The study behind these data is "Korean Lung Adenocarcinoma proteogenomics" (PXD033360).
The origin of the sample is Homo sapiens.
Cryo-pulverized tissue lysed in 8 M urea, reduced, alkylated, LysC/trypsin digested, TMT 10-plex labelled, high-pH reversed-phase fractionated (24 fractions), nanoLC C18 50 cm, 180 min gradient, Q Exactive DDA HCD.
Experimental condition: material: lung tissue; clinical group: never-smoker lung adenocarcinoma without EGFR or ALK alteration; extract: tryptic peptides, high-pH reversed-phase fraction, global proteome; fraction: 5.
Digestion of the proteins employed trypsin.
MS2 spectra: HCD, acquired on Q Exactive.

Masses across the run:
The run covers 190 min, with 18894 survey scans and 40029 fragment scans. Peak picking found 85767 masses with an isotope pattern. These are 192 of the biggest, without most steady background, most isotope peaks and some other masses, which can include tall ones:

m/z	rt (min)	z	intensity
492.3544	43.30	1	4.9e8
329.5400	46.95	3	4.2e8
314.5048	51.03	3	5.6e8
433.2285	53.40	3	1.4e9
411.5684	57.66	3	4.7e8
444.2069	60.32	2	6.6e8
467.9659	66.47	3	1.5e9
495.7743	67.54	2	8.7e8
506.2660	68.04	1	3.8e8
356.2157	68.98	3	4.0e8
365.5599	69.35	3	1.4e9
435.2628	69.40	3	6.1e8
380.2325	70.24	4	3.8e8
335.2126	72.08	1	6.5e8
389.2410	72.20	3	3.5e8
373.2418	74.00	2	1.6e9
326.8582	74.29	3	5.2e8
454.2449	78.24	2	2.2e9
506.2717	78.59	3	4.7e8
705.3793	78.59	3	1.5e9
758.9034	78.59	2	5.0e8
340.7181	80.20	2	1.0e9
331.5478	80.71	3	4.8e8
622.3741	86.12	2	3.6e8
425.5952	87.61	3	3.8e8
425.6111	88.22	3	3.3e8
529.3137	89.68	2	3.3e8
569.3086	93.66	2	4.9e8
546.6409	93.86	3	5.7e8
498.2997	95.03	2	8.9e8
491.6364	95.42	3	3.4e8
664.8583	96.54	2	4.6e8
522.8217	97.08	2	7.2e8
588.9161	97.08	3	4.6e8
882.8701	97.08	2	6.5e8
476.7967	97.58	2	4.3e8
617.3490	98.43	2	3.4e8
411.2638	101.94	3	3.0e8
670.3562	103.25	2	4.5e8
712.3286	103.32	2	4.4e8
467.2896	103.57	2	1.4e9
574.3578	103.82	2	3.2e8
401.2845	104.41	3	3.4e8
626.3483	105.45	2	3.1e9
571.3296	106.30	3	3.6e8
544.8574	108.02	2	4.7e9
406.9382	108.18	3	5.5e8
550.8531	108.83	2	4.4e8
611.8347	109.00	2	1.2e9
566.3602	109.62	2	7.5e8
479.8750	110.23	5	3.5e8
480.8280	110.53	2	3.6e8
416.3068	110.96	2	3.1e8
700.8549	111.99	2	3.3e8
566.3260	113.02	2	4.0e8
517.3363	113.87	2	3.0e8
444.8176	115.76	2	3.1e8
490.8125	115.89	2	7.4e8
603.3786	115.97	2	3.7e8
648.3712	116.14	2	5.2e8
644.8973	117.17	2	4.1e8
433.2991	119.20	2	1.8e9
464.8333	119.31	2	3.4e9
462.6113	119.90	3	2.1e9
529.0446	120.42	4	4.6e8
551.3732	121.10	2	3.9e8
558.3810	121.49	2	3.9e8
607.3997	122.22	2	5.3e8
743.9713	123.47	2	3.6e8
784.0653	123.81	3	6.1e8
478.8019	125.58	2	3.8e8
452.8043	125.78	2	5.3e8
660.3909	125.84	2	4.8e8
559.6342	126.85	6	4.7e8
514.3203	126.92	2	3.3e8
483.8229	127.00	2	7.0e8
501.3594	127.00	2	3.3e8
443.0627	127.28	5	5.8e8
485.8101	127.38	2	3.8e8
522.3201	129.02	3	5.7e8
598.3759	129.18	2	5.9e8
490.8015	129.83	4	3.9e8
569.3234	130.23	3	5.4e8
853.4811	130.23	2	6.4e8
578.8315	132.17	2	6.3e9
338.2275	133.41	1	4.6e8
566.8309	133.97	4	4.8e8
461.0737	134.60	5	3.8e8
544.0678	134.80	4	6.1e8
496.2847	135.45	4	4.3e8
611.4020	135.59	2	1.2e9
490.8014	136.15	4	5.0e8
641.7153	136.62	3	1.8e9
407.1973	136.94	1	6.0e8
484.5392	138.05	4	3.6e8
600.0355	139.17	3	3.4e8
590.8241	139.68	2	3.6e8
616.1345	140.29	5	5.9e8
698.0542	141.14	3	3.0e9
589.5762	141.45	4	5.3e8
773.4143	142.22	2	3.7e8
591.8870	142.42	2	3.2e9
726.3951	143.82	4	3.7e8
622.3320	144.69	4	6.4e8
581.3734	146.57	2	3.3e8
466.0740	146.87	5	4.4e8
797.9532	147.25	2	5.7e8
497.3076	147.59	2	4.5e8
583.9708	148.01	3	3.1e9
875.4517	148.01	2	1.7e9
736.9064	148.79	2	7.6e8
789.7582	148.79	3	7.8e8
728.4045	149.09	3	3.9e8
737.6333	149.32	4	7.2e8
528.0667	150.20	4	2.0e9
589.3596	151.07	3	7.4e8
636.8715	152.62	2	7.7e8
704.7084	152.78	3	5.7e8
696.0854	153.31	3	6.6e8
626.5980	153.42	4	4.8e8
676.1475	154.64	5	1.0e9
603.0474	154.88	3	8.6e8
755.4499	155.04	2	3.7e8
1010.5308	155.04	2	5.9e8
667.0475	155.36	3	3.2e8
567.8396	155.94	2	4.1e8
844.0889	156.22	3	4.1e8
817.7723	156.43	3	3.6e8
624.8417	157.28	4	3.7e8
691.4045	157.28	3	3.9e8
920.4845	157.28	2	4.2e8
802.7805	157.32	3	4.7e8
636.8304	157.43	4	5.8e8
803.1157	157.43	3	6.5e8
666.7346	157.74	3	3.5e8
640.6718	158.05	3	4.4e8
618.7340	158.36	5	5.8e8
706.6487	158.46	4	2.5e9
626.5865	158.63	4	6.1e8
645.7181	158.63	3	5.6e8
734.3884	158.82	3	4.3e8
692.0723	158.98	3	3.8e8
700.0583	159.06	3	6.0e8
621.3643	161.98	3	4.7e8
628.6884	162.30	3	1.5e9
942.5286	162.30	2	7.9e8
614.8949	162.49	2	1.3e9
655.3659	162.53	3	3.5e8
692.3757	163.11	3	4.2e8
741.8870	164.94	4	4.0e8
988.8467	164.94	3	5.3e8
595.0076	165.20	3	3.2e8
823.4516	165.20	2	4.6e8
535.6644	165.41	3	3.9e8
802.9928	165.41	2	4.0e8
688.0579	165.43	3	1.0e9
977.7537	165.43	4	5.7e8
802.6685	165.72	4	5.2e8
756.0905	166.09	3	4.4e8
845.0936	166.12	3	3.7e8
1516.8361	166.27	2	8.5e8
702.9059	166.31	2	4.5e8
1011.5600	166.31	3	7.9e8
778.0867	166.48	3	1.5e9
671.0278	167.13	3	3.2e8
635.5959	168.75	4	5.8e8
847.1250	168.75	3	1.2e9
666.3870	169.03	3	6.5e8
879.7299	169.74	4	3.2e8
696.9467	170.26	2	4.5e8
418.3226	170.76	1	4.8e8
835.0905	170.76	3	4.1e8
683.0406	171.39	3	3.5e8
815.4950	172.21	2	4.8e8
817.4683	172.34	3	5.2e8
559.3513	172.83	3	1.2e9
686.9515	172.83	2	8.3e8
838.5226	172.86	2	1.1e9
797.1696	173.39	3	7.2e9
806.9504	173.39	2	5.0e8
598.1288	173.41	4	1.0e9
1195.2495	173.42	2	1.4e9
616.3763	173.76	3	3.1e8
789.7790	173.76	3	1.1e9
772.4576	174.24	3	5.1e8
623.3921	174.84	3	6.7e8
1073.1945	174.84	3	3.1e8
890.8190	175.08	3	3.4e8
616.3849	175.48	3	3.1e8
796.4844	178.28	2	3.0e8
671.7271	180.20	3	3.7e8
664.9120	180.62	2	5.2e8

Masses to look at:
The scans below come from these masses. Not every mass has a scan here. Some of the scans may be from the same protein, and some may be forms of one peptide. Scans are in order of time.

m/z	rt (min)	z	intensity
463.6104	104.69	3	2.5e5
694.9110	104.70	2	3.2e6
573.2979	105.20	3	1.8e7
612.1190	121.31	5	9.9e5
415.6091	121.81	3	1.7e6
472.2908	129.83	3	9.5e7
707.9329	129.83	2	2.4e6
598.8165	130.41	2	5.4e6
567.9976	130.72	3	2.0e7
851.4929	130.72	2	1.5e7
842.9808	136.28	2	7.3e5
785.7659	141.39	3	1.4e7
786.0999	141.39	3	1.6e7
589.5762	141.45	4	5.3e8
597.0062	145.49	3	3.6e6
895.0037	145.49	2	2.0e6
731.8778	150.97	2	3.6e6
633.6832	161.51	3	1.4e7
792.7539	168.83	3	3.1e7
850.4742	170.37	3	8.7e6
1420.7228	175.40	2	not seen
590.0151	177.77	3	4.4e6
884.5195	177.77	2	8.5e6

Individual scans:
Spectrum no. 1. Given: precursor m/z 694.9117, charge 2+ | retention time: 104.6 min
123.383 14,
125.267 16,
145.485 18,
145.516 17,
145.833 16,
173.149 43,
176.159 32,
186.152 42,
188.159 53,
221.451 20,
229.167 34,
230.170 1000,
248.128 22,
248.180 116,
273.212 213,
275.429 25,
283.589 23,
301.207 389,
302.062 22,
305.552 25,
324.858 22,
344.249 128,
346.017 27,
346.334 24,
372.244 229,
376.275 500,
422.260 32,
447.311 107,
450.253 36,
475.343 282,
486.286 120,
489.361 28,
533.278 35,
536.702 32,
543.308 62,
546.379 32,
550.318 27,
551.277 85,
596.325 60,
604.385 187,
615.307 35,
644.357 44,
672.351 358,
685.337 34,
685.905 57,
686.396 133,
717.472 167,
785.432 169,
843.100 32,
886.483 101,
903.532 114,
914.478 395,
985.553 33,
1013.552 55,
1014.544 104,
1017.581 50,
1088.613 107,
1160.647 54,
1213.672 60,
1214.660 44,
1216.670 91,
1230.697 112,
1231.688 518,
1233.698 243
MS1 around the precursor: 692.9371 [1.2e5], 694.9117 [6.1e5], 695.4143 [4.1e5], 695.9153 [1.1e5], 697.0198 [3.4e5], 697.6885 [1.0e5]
Match: [+229.1629]-AANGELEVK[+229.1629]
How sure: near certain, 99%
From: Keratin, type I cytoskeletal 19 (KRT19, P08727) (or a close relative)
Assignments: 230.170 (tag ion), 376.275 (y(1)), 914.478 (b(7)), 301.207 (b(1)), 672.351 (b(5)), 475.343 (y(2)), 372.244 (b(2)), 273.212 (a(1)), 604.385 (y(3)), 785.432 (b(6)), 717.472 (y(4)), 686.396 (parent-NH3(2+)), 344.249 (a(2)), 486.286 (b(3)), 903.532 (y(6)), 1088.613 (y(8)), 886.483 (a(7)), 543.308 (b(4)), 685.905 (parent-H2O(2+)), 1013.552 (b(8)), 1017.581 (y(7)), 644.357 (a(5)), 985.553 (a(8))

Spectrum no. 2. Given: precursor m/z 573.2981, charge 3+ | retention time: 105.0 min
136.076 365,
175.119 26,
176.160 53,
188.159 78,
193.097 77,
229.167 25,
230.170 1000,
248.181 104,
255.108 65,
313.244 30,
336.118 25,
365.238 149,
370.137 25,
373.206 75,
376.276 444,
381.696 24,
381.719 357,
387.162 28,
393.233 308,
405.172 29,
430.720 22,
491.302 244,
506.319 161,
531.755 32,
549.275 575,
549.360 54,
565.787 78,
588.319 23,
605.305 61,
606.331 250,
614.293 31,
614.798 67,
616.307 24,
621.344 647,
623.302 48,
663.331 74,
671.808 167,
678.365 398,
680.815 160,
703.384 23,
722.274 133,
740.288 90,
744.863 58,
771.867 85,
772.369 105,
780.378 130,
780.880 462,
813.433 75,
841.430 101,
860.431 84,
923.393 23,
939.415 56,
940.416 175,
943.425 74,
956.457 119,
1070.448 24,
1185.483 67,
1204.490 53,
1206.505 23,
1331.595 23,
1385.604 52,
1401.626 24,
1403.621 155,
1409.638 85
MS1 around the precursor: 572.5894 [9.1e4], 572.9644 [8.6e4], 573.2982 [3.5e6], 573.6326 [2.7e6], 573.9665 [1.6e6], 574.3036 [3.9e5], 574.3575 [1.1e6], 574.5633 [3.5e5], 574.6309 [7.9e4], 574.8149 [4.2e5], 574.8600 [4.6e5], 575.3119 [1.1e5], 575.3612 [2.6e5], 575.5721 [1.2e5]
Match: [+229.1629]-YLDGYDRDDK[+229.1629]
How sure: near certain, 99%
From: Acidic leucine-rich nuclear phosphoprotein 32 family member A (ANP32A, P39687)
Assignments: 230.170 (tag ion), 621.344 (b(3)), 549.275 (y(7)(2+)), 376.276 (y(1)), 678.365 (b(4)), 136.076 (imm Y), 381.719 (y(4)(2+)), 393.233 (b(1)), 606.331 (y(3)), 491.302 (y(2)), 671.808 (b(9)(2+)), 506.319 (b(2)), 365.238 (a(1)), 956.457 (b(6)), 841.430 (b(5)), 860.431 (y(5)-NH3), 373.206 (y(4)-NH3(2+)), 813.433 (a(5)), 663.331 (y(9)(2+)), 614.293 (b(8)(2+)), 387.162 (internal-DRD), 336.118 (internal-DGY), 588.319 (y(3)-H2O), 430.720 (y(5)-NH3(2+))

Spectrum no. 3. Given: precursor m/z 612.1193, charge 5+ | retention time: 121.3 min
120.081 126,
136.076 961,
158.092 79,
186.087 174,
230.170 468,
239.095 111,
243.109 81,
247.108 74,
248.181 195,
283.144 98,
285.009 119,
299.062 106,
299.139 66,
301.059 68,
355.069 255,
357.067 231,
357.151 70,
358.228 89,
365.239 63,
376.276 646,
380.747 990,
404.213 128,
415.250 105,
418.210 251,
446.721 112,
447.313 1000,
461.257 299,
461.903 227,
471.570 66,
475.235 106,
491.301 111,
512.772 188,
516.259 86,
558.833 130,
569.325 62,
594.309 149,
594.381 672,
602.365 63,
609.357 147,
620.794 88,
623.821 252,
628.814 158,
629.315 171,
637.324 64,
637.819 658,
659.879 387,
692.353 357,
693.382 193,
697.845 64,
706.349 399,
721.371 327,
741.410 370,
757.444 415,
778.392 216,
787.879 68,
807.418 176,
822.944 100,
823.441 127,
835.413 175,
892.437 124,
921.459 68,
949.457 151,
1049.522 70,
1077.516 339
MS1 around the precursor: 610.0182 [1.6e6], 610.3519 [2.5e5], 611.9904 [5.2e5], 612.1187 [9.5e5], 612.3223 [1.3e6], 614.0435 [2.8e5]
Match: [+229.1629]-QGPGPSRDYSHYYTTIQDLRDK[+229.1629] selected as M+1
How sure: near certain, 99%
From: Keratin, type I cytoskeletal 19 (KRT19, P08727) (or a close relative)
Assignments: 380.747 (y(4)(2+)), 136.076 (imm Y), 637.819 (b(10)(2+)), 376.276 (y(1)), 230.170 (tag ion), 706.349 (b(11)(2+)), 659.879 (y(9)(2+)), 741.410 (y(10)(2+)), 512.772 (b(8)(2+)), 629.315 (b(10)-H2O(2+) isotope), 628.814 (b(10)-H2O(2+)), 594.309 (b(9)(2+)), 609.357 (y(8)(2+)), 558.833 (y(7)(2+)), 823.441 (y(11)(2+) isotope), 491.301 (y(2)), 415.250 (b(2)), 822.944 (y(11)(2+)), 358.228 (b(1)), 787.879 (b(12)(2+)), 569.325 (b(4))

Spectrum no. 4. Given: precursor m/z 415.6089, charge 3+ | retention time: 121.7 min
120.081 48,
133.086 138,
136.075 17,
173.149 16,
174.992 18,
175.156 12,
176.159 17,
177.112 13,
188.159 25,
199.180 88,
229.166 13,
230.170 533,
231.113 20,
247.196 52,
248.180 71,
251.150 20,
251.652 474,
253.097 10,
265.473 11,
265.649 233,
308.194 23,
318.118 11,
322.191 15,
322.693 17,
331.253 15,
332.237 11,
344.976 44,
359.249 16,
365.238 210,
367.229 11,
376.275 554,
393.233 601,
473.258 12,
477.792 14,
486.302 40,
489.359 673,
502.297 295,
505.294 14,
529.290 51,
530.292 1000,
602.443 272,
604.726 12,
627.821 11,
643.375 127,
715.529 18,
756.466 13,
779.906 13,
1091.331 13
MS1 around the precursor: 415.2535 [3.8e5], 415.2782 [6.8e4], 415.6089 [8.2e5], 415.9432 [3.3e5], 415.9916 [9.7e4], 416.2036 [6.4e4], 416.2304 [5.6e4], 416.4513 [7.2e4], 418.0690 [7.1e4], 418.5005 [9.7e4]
Match: [+229.1629]-GRAELLK[+229.1629]
How sure: long shot, 30%
From: Katanin p60 ATPase-containing subunit A-like 1 (KATNAL1, Q9BW62), if the peptide is right
Assignments: 489.359 (y(2)), 376.275 (y(1)), 230.170 (tag ion), 602.443 (y(3)), 643.375 (b(4)), 359.249 (y(1)-NH3), 322.191 (b(4)(2+)), 756.466 (b(5))

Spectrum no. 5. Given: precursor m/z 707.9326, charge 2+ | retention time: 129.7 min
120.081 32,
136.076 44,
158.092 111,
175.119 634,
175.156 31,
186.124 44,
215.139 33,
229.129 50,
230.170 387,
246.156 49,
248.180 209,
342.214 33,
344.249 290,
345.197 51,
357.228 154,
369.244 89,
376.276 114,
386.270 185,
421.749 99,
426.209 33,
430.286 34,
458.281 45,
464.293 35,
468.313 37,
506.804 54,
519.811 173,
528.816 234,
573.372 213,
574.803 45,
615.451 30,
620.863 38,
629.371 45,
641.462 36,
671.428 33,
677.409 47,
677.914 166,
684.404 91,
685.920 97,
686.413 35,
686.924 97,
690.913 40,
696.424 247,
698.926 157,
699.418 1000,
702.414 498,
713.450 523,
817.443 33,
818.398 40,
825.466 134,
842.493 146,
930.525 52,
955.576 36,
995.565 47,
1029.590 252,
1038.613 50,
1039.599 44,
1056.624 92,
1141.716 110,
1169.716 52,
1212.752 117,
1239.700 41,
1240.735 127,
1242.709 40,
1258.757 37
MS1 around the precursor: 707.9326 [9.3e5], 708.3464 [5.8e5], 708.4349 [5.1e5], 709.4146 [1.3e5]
Match: [+229.1629]-RVLDELTLAR
How sure: near certain, 99%
From: Keratin, type I cytoskeletal 19 (KRT19, P08727) (or a close relative)
Assignments: 699.418 (parent-NH3(2+)), 175.119 (y(1)), 713.450 (b(4)), 702.414 (y(6)), 230.170 (tag ion), 1029.590 (y(9)), 696.424 (b(4)-NH3), 528.816 (b(7)(2+)), 573.372 (y(5)), 386.270 (b(1)), 519.811 (b(7)-H2O(2+)), 698.926 (parent-H2O(2+)), 842.493 (b(5)), 825.466 (b(5)-NH3), 1240.735 (b(9)), 1212.752 (a(9)), 158.092 (y(1)-NH3), 1141.716 (a(8)), 421.749 (b(5)(2+)), 1056.624 (b(7)), 684.404 (y(6)-H2O), 1169.716 (b(8)), 930.525 (y(8)), 1038.613 (b(7)-H2O), 229.129 (y(2)-NH3), 246.156 (y(2)), 1039.599 (b(7)-NH3), 468.313 (b(2)-NH3), 955.576 (b(6)), 215.139 (internal-LT), 342.214 (y(3)-NH3), 817.443 (y(7))

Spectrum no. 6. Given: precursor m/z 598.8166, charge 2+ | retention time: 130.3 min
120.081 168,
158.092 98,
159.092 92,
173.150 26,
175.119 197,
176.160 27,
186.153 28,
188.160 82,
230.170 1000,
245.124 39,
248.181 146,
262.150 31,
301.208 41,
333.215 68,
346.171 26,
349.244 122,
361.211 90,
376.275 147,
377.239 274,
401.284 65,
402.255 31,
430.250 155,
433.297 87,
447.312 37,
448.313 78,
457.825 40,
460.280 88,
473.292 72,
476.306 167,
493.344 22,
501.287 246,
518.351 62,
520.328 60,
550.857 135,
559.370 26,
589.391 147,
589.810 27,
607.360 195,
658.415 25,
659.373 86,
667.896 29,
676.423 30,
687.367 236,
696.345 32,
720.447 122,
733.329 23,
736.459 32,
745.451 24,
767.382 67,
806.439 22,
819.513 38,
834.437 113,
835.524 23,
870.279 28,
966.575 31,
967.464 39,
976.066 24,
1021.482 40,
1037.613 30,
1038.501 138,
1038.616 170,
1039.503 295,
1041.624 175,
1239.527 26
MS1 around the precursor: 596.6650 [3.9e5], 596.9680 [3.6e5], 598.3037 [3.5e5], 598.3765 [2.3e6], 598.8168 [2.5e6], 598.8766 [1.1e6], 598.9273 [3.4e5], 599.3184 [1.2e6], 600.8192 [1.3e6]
Match: [+229.1629]-AEAWFTSR
How sure: near certain, 99%
From: Keratin, type I cytoskeletal 19 (KRT19, P08727) (or a close relative)
Assignments: 230.170 (tag ion), 501.287 (b(3)), 687.367 (b(4)), 175.119 (y(1)), 120.081 (imm F), 430.250 (b(2)), 834.437 (b(5)), 158.092 (y(1)-NH3), 159.092 (imm W), 659.373 (a(4)), 473.292 (a(3)), 767.382 (y(6)), 301.208 (b(1)), 245.124 (y(2)-NH3), 696.345 (y(5)), 262.150 (y(2)), 402.255 (a(2)), 589.810 (parent-H2O(2+)), 346.171 (y(3)-NH3), 806.439 (a(5))

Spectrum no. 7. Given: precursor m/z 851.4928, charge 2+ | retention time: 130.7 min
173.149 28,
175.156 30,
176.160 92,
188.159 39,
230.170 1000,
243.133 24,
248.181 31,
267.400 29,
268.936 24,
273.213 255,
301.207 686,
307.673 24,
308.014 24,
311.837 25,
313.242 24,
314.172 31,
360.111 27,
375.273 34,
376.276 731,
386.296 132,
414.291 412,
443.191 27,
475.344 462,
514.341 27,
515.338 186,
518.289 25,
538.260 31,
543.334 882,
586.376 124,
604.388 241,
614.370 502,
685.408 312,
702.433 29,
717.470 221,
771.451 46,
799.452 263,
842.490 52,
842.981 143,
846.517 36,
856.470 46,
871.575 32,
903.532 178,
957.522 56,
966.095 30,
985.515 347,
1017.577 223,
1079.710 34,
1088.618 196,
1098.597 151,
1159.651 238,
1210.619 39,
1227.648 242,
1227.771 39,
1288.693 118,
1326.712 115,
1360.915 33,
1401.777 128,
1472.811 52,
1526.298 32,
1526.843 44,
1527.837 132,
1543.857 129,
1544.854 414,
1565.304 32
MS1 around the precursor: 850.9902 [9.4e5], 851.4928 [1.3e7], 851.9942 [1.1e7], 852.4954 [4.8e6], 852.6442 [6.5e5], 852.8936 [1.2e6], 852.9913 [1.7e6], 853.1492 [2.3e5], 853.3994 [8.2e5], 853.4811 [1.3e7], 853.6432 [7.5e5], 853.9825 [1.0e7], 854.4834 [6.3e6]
Relative to scan 1, the neutral mass is about 313.16 Da heavier. Recurring here: scan 1's b(1), y(1), y(2), y(3), y(4), y(6), y(7) and y(8). Moved by the same mass: that scan's b(2) to 685.408 (b(5) here), b(3) to 799.452 (b(6) here), b(4) to 856.470 (b(7) here), b(5) to 985.515 (b(8) here), b(6) to 1098.597 (b(9) here).
Match: [+229.1629]-ALEAANGELEVK[+229.1629]
How sure: near certain, 99%
From: Keratin, type I cytoskeletal 19 (KRT19, P08727) (or a close relative)
Assignments: 230.170 (tag ion), 543.334 (b(3)), 376.276 (y(1)), 301.207 (b(1)), 614.370 (b(4)), 475.344 (y(2)), 414.291 (b(2)), 985.515 (b(8)), 685.408 (b(5)), 799.452 (b(6)), 273.213 (a(1)), 1227.648 (b(10)), 604.388 (y(3)), 1159.651 (y(9)), 1017.577 (y(7)), 717.470 (y(4)), 1088.618 (y(8)), 515.338 (a(3)), 903.532 (y(6)), 1098.597 (b(9)), 842.981 (parent-NH3(2+)), 386.296 (a(2)), 1401.777 (y(11)), 586.376 (y(3)-H2O), 1288.693 (y(10)), 1326.712 (b(11)), 957.522 (a(8)), 842.490 (parent-H2O(2+)), 771.451 (a(6)), 856.470 (b(7)), 1210.619 (b(10)-NH3), 846.517 (y(5)), 314.172 (internal-LEA), 243.133 (internal-LE)

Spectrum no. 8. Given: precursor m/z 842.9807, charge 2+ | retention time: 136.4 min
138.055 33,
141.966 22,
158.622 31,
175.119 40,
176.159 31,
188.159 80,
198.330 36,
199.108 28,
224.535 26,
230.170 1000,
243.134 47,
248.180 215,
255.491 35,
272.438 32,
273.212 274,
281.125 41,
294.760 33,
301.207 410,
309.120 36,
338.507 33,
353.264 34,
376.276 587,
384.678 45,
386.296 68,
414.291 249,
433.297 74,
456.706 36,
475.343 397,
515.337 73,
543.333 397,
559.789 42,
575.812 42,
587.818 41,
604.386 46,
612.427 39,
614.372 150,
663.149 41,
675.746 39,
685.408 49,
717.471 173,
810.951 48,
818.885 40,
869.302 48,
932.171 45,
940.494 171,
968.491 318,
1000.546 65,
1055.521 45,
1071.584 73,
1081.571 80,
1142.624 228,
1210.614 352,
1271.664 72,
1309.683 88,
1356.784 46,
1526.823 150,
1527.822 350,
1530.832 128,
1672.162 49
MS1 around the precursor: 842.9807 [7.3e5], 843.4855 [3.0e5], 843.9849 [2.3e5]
Compared with scan 7, this peptide measures about 17.02 Da lighter. Recurring here: scan 7's b(2), b(3), b(4), b(5), y(1), y(2), y(3) and y(4). Shifted by that mass: scan 7's b(8) to 968.491, b(9) to 1081.571, b(10) to 1210.614, b(11) to 1309.683, y(7) to 1000.546.
Match: [+229.1629]-ALEAAN[-17.0265]GELEVK[+229.1629]
How sure: likely, 70%
From: Keratin, type I cytoskeletal 19 (KRT19, P08727) (or a close relative), if the peptide is right
Assignments: 230.170 (tag ion), 376.276 (y(1)), 301.207 (b(1)), 543.333 (b(3)), 475.343 (y(2)), 1210.614 (b(10)), 968.491 (b(8)), 273.212 (a(1)), 414.291 (b(2)), 1142.624 (y(9)), 717.471 (y(4)), 940.494 (a(8)), 614.372 (b(4)), 1309.683 (b(11)), 1081.571 (b(9)), 1071.584 (y(8)), 515.337 (a(3)), 1271.664 (y(10)), 386.296 (a(2)), 1000.546 (y(7)), 685.408 (b(5)), 243.134 (internal-LE), 604.386 (y(3))

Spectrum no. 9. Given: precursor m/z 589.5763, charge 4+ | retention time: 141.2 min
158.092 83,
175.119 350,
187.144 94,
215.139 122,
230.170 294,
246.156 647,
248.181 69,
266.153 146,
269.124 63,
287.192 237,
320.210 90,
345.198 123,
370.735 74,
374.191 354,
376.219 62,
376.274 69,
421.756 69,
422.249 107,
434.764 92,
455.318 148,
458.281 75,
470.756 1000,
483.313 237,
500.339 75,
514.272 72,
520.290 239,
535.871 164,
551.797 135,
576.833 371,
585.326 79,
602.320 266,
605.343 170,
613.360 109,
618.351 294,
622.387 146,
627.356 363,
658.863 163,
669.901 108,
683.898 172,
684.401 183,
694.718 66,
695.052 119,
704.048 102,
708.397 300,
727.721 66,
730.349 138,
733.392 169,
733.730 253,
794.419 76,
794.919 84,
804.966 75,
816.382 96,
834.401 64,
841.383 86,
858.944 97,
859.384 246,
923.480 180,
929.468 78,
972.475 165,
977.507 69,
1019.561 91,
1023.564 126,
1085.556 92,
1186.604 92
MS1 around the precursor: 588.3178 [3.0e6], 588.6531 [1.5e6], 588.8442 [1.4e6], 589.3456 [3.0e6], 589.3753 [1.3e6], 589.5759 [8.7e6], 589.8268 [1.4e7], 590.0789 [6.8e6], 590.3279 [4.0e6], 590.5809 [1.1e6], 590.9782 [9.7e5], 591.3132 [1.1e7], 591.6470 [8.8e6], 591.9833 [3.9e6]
Match: [+229.1629]-GPVREGDVLTLLESEREAR
How sure: near certain, 99%
From: Small ribosomal subunit protein eS28 (RPS28, P62857)
Assignments: 470.756 (b(7)(2+)), 246.156 (y(2)), 576.833 (b(9)(2+)), 627.356 (b(10)(2+)), 374.191 (y(6)(2+)), 175.119 (y(1)), 708.397 (y(12)(2+)), 230.170 (tag ion), 618.351 (b(10)-H2O(2+)), 602.320 (y(10)(2+)), 859.384 (y(7)-NH3), 520.290 (b(8)(2+)), 287.192 (b(1)), 483.313 (b(3)), 684.401 (b(11)(2+) isotope), 923.480 (b(7)-NH3), 683.898 (b(11)(2+)), 972.475 (y(8)-NH3), 658.863 (y(11)(2+)), 455.318 (a(3)), 622.387 (b(4)-NH3), 266.153 (y(4)(2+)), 730.349 (y(6)-NH3), 551.797 (y(9)(2+)), 215.139 (internal-LT), 704.048 (b(17)(3+)), 858.944 (y(15)(2+)), 187.144 (internal-LT-CO), 1085.556 (y(9)-NH3), 1186.604 (y(10)-NH3), 320.210 (b(4)(2+)), 794.919 (y(14)(2+) isotope), 158.092 (y(1)-NH3), 794.419 (y(14)(2+)), 804.966 (b(13)(2+)), 514.272 (y(4)-NH3), 376.219 (b(5)-NH3(2+))

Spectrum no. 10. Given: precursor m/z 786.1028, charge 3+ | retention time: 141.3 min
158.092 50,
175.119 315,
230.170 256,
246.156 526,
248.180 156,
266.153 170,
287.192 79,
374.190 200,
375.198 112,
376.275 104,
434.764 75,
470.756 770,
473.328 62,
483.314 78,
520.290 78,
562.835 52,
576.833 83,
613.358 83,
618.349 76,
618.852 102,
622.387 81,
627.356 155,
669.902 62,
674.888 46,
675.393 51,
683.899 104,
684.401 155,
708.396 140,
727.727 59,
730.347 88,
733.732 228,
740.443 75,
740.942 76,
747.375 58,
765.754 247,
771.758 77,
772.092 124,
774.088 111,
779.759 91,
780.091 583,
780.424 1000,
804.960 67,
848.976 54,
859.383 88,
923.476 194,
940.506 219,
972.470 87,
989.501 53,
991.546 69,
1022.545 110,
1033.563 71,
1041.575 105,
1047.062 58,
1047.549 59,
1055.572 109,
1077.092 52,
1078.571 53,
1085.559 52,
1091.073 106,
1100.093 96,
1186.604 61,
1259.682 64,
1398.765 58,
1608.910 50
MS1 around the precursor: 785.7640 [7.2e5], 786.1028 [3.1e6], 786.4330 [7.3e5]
Match: [+229.1629]-GPVREGDVLTLLESEREAR selected as M+1
How sure: near certain, 99%
From: Small ribosomal subunit protein eS28 (RPS28, P62857)
Assignments: 780.424 (parent-NH3(3+) isotope), 470.756 (b(7)(2+)), 780.091 (parent-NH3(3+)), 246.156 (y(2)), 175.119 (y(1)), 230.170 (tag ion), 940.506 (b(7)), 374.190 (y(6)(2+)), 923.476 (b(7)-NH3), 266.153 (y(4)(2+)), 684.401 (b(11)(2+) isotope), 627.356 (b(10)(2+)), 708.396 (y(12)(2+)), 375.198 (y(3)), 1022.545 (b(8)-NH3), 1055.572 (b(17)(2+)), 683.899 (b(11)(2+)), 618.852 (b(10)-H2O(2+) isotope), 779.759 (parent-H2O(3+)), 859.383 (y(7)-NH3), 730.347 (y(6)-NH3), 972.470 (y(8)-NH3), 576.833 (b(9)(2+)), 622.387 (b(4)-NH3), 287.192 (b(1)), 483.314 (b(3)), 520.290 (b(8)(2+)), 740.942 (b(12)(2+) isotope), 618.349 (b(10)-H2O(2+)), 740.443 (b(12)(2+)), 804.960 (b(13)(2+)), 1186.604 (y(10)-NH3), 1047.062 (b(17)-NH3(2+)), 1398.765 (y(12)-NH3), 747.375 (y(6)), 989.501 (y(8)), 1085.559 (y(9)-NH3), 675.393 (b(11)-H2O(2+) isotope), 1608.910 (b(13)), 158.092 (y(1)-NH3), 674.888 (b(11)-H2O(2+))

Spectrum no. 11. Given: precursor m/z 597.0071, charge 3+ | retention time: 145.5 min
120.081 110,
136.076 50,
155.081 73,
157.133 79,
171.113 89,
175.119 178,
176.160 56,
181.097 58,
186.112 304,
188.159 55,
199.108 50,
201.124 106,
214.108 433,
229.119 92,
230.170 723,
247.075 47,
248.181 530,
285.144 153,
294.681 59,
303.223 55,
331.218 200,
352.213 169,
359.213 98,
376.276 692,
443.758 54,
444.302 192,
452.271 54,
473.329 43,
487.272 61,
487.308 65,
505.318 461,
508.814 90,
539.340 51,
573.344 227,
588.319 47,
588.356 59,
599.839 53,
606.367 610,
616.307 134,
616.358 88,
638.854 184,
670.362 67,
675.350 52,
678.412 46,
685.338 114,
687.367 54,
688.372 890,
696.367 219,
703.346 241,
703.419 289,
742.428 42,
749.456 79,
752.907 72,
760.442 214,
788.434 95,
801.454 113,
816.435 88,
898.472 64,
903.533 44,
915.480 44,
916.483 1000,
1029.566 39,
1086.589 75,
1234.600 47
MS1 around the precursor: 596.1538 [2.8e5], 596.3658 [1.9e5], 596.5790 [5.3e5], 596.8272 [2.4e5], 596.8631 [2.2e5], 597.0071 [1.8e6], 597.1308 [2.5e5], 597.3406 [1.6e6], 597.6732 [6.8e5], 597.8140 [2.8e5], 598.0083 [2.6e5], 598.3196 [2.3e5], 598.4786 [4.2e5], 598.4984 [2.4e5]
Match: [+229.1629]-TLEDIDLGPTEK[+229.1629]
How sure: near certain, 99%
From: Citramalyl-CoA lyase, mitochondrial (CLYBL, Q8N0X4)
Assignments: 916.483 (b(6)), 688.372 (b(4)), 230.170 (tag ion), 376.276 (y(1)), 606.367 (y(3)), 505.318 (y(2)), 703.419 (y(4)), 573.344 (b(3)), 760.442 (y(5)), 331.218 (b(1)), 444.302 (b(2)), 352.213 (y(4)(2+)), 801.454 (b(5)), 201.124 (internal-DI-CO), 229.119 (internal-DI), 171.113 (internal-LG), 1086.589 (b(8)), 155.081 (internal-GP), 670.362 (b(4)-H2O), 487.308 (y(2)-H2O), 898.472 (b(6)-H2O), 294.681 (y(3)-H2O(2+)), 588.356 (y(3)-H2O), 181.097 (internal-PT-H2O), 303.223 (a(1)), 199.108 (internal-PT), 742.428 (y(5)-H2O), 1029.566 (b(7))

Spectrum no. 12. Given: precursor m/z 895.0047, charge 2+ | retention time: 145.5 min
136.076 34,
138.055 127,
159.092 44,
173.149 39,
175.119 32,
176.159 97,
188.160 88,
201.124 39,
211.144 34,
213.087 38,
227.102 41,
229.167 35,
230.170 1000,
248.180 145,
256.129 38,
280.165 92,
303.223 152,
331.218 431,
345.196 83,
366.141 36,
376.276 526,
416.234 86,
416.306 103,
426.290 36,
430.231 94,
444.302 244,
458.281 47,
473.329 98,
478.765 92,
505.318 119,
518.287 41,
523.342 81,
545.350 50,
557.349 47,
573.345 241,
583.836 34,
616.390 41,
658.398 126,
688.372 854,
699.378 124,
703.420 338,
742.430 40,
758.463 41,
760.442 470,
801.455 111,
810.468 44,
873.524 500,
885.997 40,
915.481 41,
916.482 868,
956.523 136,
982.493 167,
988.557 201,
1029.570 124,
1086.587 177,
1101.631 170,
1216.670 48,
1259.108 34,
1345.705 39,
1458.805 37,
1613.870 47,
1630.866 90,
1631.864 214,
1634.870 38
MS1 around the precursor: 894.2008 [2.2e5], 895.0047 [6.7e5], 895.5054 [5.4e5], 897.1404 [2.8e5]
Same neutral mass as scan 11, in a different charge state and at about the same time. Shared peaks include scan 11's b(5), b(6), b(7), b(8), y(1), y(2), y(4) and y(5).
Match: [+229.1629]-TLEDIDLGPTEK[+229.1629]
How sure: near certain, 99%
From: Citramalyl-CoA lyase, mitochondrial (CLYBL, Q8N0X4)
Assignments: 230.170 (tag ion), 916.482 (b(6)), 688.372 (b(4)), 376.276 (y(1)), 873.524 (y(6)), 760.442 (y(5)), 331.218 (b(1)), 703.420 (y(4)), 444.302 (b(2)), 573.345 (b(3)), 988.557 (y(7)), 1086.587 (b(8)), 1101.631 (y(8)), 303.223 (a(1)), 1029.570 (b(7)), 505.318 (y(2)), 801.455 (b(5)), 416.306 (a(2)), 545.350 (a(3)), 1216.670 (y(9)), 885.997 (parent-H2O(2+)), 742.430 (y(5)-H2O), 1345.705 (y(10)), 256.129 (internal-GPT), 426.290 (b(2)-H2O)

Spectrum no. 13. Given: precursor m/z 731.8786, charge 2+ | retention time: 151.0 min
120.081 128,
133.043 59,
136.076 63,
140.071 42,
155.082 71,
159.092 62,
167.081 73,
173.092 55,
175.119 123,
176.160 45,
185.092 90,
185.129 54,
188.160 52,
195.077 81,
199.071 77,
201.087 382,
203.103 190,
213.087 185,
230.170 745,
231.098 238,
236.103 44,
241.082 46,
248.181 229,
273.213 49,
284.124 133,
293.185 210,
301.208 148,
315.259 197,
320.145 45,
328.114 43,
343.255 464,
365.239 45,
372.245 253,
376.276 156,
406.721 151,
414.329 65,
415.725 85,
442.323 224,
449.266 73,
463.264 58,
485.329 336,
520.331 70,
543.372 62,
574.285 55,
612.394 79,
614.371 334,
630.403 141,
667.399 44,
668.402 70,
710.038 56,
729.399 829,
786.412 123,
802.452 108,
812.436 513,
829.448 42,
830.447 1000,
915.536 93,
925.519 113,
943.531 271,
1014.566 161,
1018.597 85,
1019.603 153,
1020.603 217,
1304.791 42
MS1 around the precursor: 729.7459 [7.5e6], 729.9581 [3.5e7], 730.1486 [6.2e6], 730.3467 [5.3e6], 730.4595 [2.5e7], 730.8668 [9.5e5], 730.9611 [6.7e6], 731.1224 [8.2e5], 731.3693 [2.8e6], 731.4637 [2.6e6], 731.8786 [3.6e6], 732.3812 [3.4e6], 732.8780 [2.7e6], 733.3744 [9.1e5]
Match: [+229.1629]-AALEDTLAETEA
How sure: near certain, 99%
From: Keratin, type I cytoskeletal 19 (KRT19, P08727) (or a close relative)
Assignments: 830.447 (b(6)), 729.399 (b(5)), 230.170 (tag ion), 812.436 (b(6)-H2O), 201.087 (y(2)-H2O), 485.329 (b(3)), 614.371 (b(4)), 943.531 (b(7)), 372.245 (b(2)), 231.098 (internal-ET), 203.103 (internal-ET-CO), 213.087 (internal-ET-H2O), 1014.566 (b(8)), 301.208 (b(1)), 925.519 (b(7)-H2O), 802.452 (a(6)), 915.536 (a(7)), 185.129 (internal-AL), 273.213 (a(1)), 320.145 (y(3))

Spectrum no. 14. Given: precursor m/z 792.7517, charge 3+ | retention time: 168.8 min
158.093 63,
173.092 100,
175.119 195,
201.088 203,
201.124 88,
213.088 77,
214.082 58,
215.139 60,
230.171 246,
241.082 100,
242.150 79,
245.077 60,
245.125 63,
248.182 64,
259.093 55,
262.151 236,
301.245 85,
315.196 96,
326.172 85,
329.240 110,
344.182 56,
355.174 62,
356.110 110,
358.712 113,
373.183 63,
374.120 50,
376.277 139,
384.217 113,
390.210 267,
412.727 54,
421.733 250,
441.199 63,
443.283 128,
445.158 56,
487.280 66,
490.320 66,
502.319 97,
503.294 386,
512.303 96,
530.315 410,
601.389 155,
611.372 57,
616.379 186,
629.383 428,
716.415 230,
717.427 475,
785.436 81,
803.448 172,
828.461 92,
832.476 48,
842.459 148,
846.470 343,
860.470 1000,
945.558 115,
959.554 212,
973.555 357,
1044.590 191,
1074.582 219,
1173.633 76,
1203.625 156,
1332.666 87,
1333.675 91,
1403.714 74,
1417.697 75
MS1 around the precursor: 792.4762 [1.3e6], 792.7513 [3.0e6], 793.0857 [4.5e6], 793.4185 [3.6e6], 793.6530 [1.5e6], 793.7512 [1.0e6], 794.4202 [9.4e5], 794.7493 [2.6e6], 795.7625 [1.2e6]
Match: [+229.1629]-VNSVSSGLAEEDLETLLQSR
How sure: near certain, 99%
From: Citramalyl-CoA lyase, mitochondrial (CLYBL, Q8N0X4)
Assignments: 860.470 (b(7)), 717.427 (y(6)), 629.383 (b(4)), 530.315 (b(3)), 503.294 (y(4)), 973.555 (b(8)), 846.470 (y(7)), 390.210 (y(3)), 230.171 (tag ion), 262.151 (y(2)), 716.415 (b(5)), 1074.582 (y(9)), 959.554 (y(8)), 201.088 (internal-AE), 175.119 (y(1)), 1044.590 (b(9)), 616.379 (y(5)), 803.448 (b(6)), 1203.625 (y(10)), 601.389 (a(4)), 842.459 (b(7)-H2O), 443.283 (b(2)), 945.558 (a(8)), 356.110 (internal-EED-H2O), 329.240 (b(1)), 173.092 (internal-AE-CO), 241.082 (internal-EE-H2O), 502.319 (a(3)), 512.303 (b(3)-H2O), 828.461 (y(7)-H2O), 1333.675 (y(11) isotope), 1332.666 (y(11)), 301.245 (a(1)), 326.172 (internal-LET-H2O), 785.436 (b(6)-H2O), 242.150 (internal-LQ), 1173.633 (b(10)), 1417.697 (b(12)), 1403.714 (y(12)), 373.183 (y(3)-NH3), 158.093 (y(1)-NH3), 245.125 (y(2)-NH3), 215.139 (internal-TL), 245.077 (internal-ED), 611.372 (b(4)-H2O), 445.158 (internal-AEED), 344.182 (internal-LET), 259.093 (internal-EE), 374.120 (internal-EED), 832.476 (a(7))

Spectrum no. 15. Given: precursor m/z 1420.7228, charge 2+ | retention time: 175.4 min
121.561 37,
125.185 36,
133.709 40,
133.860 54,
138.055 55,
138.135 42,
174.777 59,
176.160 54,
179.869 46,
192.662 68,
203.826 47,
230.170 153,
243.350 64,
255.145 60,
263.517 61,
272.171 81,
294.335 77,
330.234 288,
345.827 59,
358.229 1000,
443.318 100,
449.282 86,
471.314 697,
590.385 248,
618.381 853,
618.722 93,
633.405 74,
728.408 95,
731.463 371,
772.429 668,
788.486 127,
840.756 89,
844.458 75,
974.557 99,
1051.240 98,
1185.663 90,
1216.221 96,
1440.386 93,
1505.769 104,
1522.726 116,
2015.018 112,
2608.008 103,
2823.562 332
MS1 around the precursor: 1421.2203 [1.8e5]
Match: [+229.1629]-QLFIGGEAC[+57.0215]LWGEYVDATNLTPR selected as M+1
How sure: very likely, 90%
From: Beta-hexosaminidase subunit beta (HEXB, P07686)
Assignments: 358.229 (b(1)), 618.381 (b(3)), 471.314 (b(2)), 772.429 (y(7)), 731.463 (b(4)), 330.234 (a(1)), 590.385 (a(3)), 230.170 (tag ion), 788.486 (b(5)), 443.318 (a(2)), 974.557 (b(7)), 272.171 (y(2)), 255.145 (y(2)-NH3)

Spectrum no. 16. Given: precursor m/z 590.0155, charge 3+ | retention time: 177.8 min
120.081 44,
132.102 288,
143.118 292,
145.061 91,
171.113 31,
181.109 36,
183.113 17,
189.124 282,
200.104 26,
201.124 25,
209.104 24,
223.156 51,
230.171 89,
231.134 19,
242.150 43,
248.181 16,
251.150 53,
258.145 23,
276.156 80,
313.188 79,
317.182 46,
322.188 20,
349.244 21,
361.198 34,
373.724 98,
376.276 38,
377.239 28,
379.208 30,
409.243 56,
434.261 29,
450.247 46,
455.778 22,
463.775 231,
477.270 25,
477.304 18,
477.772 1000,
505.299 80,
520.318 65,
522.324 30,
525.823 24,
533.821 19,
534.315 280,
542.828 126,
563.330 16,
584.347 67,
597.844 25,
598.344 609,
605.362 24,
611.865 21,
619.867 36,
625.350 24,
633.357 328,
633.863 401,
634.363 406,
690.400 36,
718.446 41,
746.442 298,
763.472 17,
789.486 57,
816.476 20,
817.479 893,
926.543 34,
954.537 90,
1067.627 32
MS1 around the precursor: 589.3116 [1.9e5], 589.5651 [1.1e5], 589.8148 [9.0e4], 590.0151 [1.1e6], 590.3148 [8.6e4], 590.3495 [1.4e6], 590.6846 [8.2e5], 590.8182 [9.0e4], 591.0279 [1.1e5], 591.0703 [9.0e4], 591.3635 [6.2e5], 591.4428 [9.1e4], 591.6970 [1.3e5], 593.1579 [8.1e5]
Match: [+229.1629]-FGAQLAHIQALISGI
How sure: near certain, 99%
From: Keratin, type I cytoskeletal 19 (KRT19, P08727) (or a close relative)
Assignments: 477.772 (b(7)(2+)), 817.479 (b(6)), 598.344 (b(9)(2+)), 634.363 (b(10)(2+) isotope), 633.863 (b(10)(2+)), 633.357 (b(4)), 746.442 (b(5)), 132.102 (y(1)), 189.124 (y(2)), 534.315 (b(8)(2+)), 145.061 (internal-SG), 954.537 (b(7)), 230.171 (tag ion), 505.299 (b(3)), 276.156 (y(3)), 313.188 (internal-AQL), 584.347 (parent-NH3(3+)), 789.486 (a(6)), 251.150 (internal-HI), 223.156 (internal-HI-CO), 450.247 (internal-QLAH), 120.081 (imm F), 242.150 (internal-QL), 718.446 (a(5)), 690.400 (b(11)(2+)), 181.109 (internal-AH-CO), 926.543 (a(7)), 1067.627 (b(8)), 171.113 (y(2)-H2O), 379.208 (internal-HIQ), 434.261 (b(2)), 377.239 (b(1)), 200.104 (internal-AQ), 201.124 (internal-IS), 209.104 (internal-AH), 605.362 (a(4)), 625.350 (b(10)-NH3(2+)), 258.145 (y(3)-H2O), 349.244 (a(1)), 322.188 (internal-LAH), 477.304 (a(3)), 183.113 (internal-IS-H2O)

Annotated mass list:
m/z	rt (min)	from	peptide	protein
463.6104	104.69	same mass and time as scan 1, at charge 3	[+229.1629]-AANGELEVK[+229.1629]	KRT19 (or a close relative)
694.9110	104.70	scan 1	[+229.1629]-AANGELEVK[+229.1629]	KRT19 (or a close relative)
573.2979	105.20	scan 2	[+229.1629]-YLDGYDRDDK[+229.1629]	ANP32A
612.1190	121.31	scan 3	[+229.1629]-QGPGPSRDYSHYYTTIQDLRDK[+229.1629] selected as M+1	KRT19 (or a close relative)
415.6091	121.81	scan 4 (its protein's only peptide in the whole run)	[+229.1629]-GRAELLK[+229.1629] (only a guess)	KATNAL1, if the peptide is right (rests on one peptide)
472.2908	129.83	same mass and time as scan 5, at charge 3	[+229.1629]-RVLDELTLAR	KRT19 (or a close relative)
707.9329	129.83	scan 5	[+229.1629]-RVLDELTLAR	KRT19 (or a close relative)
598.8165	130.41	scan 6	[+229.1629]-AEAWFTSR	KRT19 (or a close relative)
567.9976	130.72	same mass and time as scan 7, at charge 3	[+229.1629]-ALEAANGELEVK[+229.1629]	KRT19 (or a close relative)
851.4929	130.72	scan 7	[+229.1629]-ALEAANGELEVK[+229.1629]	KRT19 (or a close relative)
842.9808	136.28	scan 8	[+229.1629]-ALEAAN[-17.0265]GELEVK[+229.1629] (uncertain)	KRT19 (or a close relative), if the peptide is right
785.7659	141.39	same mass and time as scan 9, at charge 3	[+229.1629]-GPVREGDVLTLLESEREAR	RPS28
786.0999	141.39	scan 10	[+229.1629]-GPVREGDVLTLLESEREAR selected as M+1	RPS28
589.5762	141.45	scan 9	[+229.1629]-GPVREGDVLTLLESEREAR	RPS28
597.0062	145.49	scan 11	[+229.1629]-TLEDIDLGPTEK[+229.1629]	CLYBL
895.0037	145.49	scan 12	[+229.1629]-TLEDIDLGPTEK[+229.1629]	CLYBL
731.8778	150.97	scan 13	[+229.1629]-AALEDTLAETEA	KRT19 (or a close relative)
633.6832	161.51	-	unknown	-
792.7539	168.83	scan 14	[+229.1629]-VNSVSSGLAEEDLETLLQSR	CLYBL
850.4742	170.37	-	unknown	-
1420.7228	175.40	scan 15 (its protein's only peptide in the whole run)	[+229.1629]-QLFIGGEAC[+57.0215]LWGEYVDATNLTPR selected as M+1	HEXB (rests on one peptide)
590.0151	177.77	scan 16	[+229.1629]-FGAQLAHIQALISGI	KRT19 (or a close relative)
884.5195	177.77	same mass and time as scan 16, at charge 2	[+229.1629]-FGAQLAHIQALISGI	KRT19 (or a close relative)

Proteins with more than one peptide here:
- Scans 1, 3, 5, 6, 7, 13 and 16: 7 peptides of Keratin, type I cytoskeletal 19 (KRT19, P08727). These scans cover residues 100-111, 119-140, 188-197, 267-274, 318-329 and 331-345 of its 400 residues. 1 of the peptides could also come from a close relative. Scan 8 may belong here too.
- Scans 11, 12 and 14: 2 peptides of Citramalyl-CoA lyase, mitochondrial (CLYBL, Q8N0X4). These scans cover residues 93-104 and 108-127 of its 340 residues.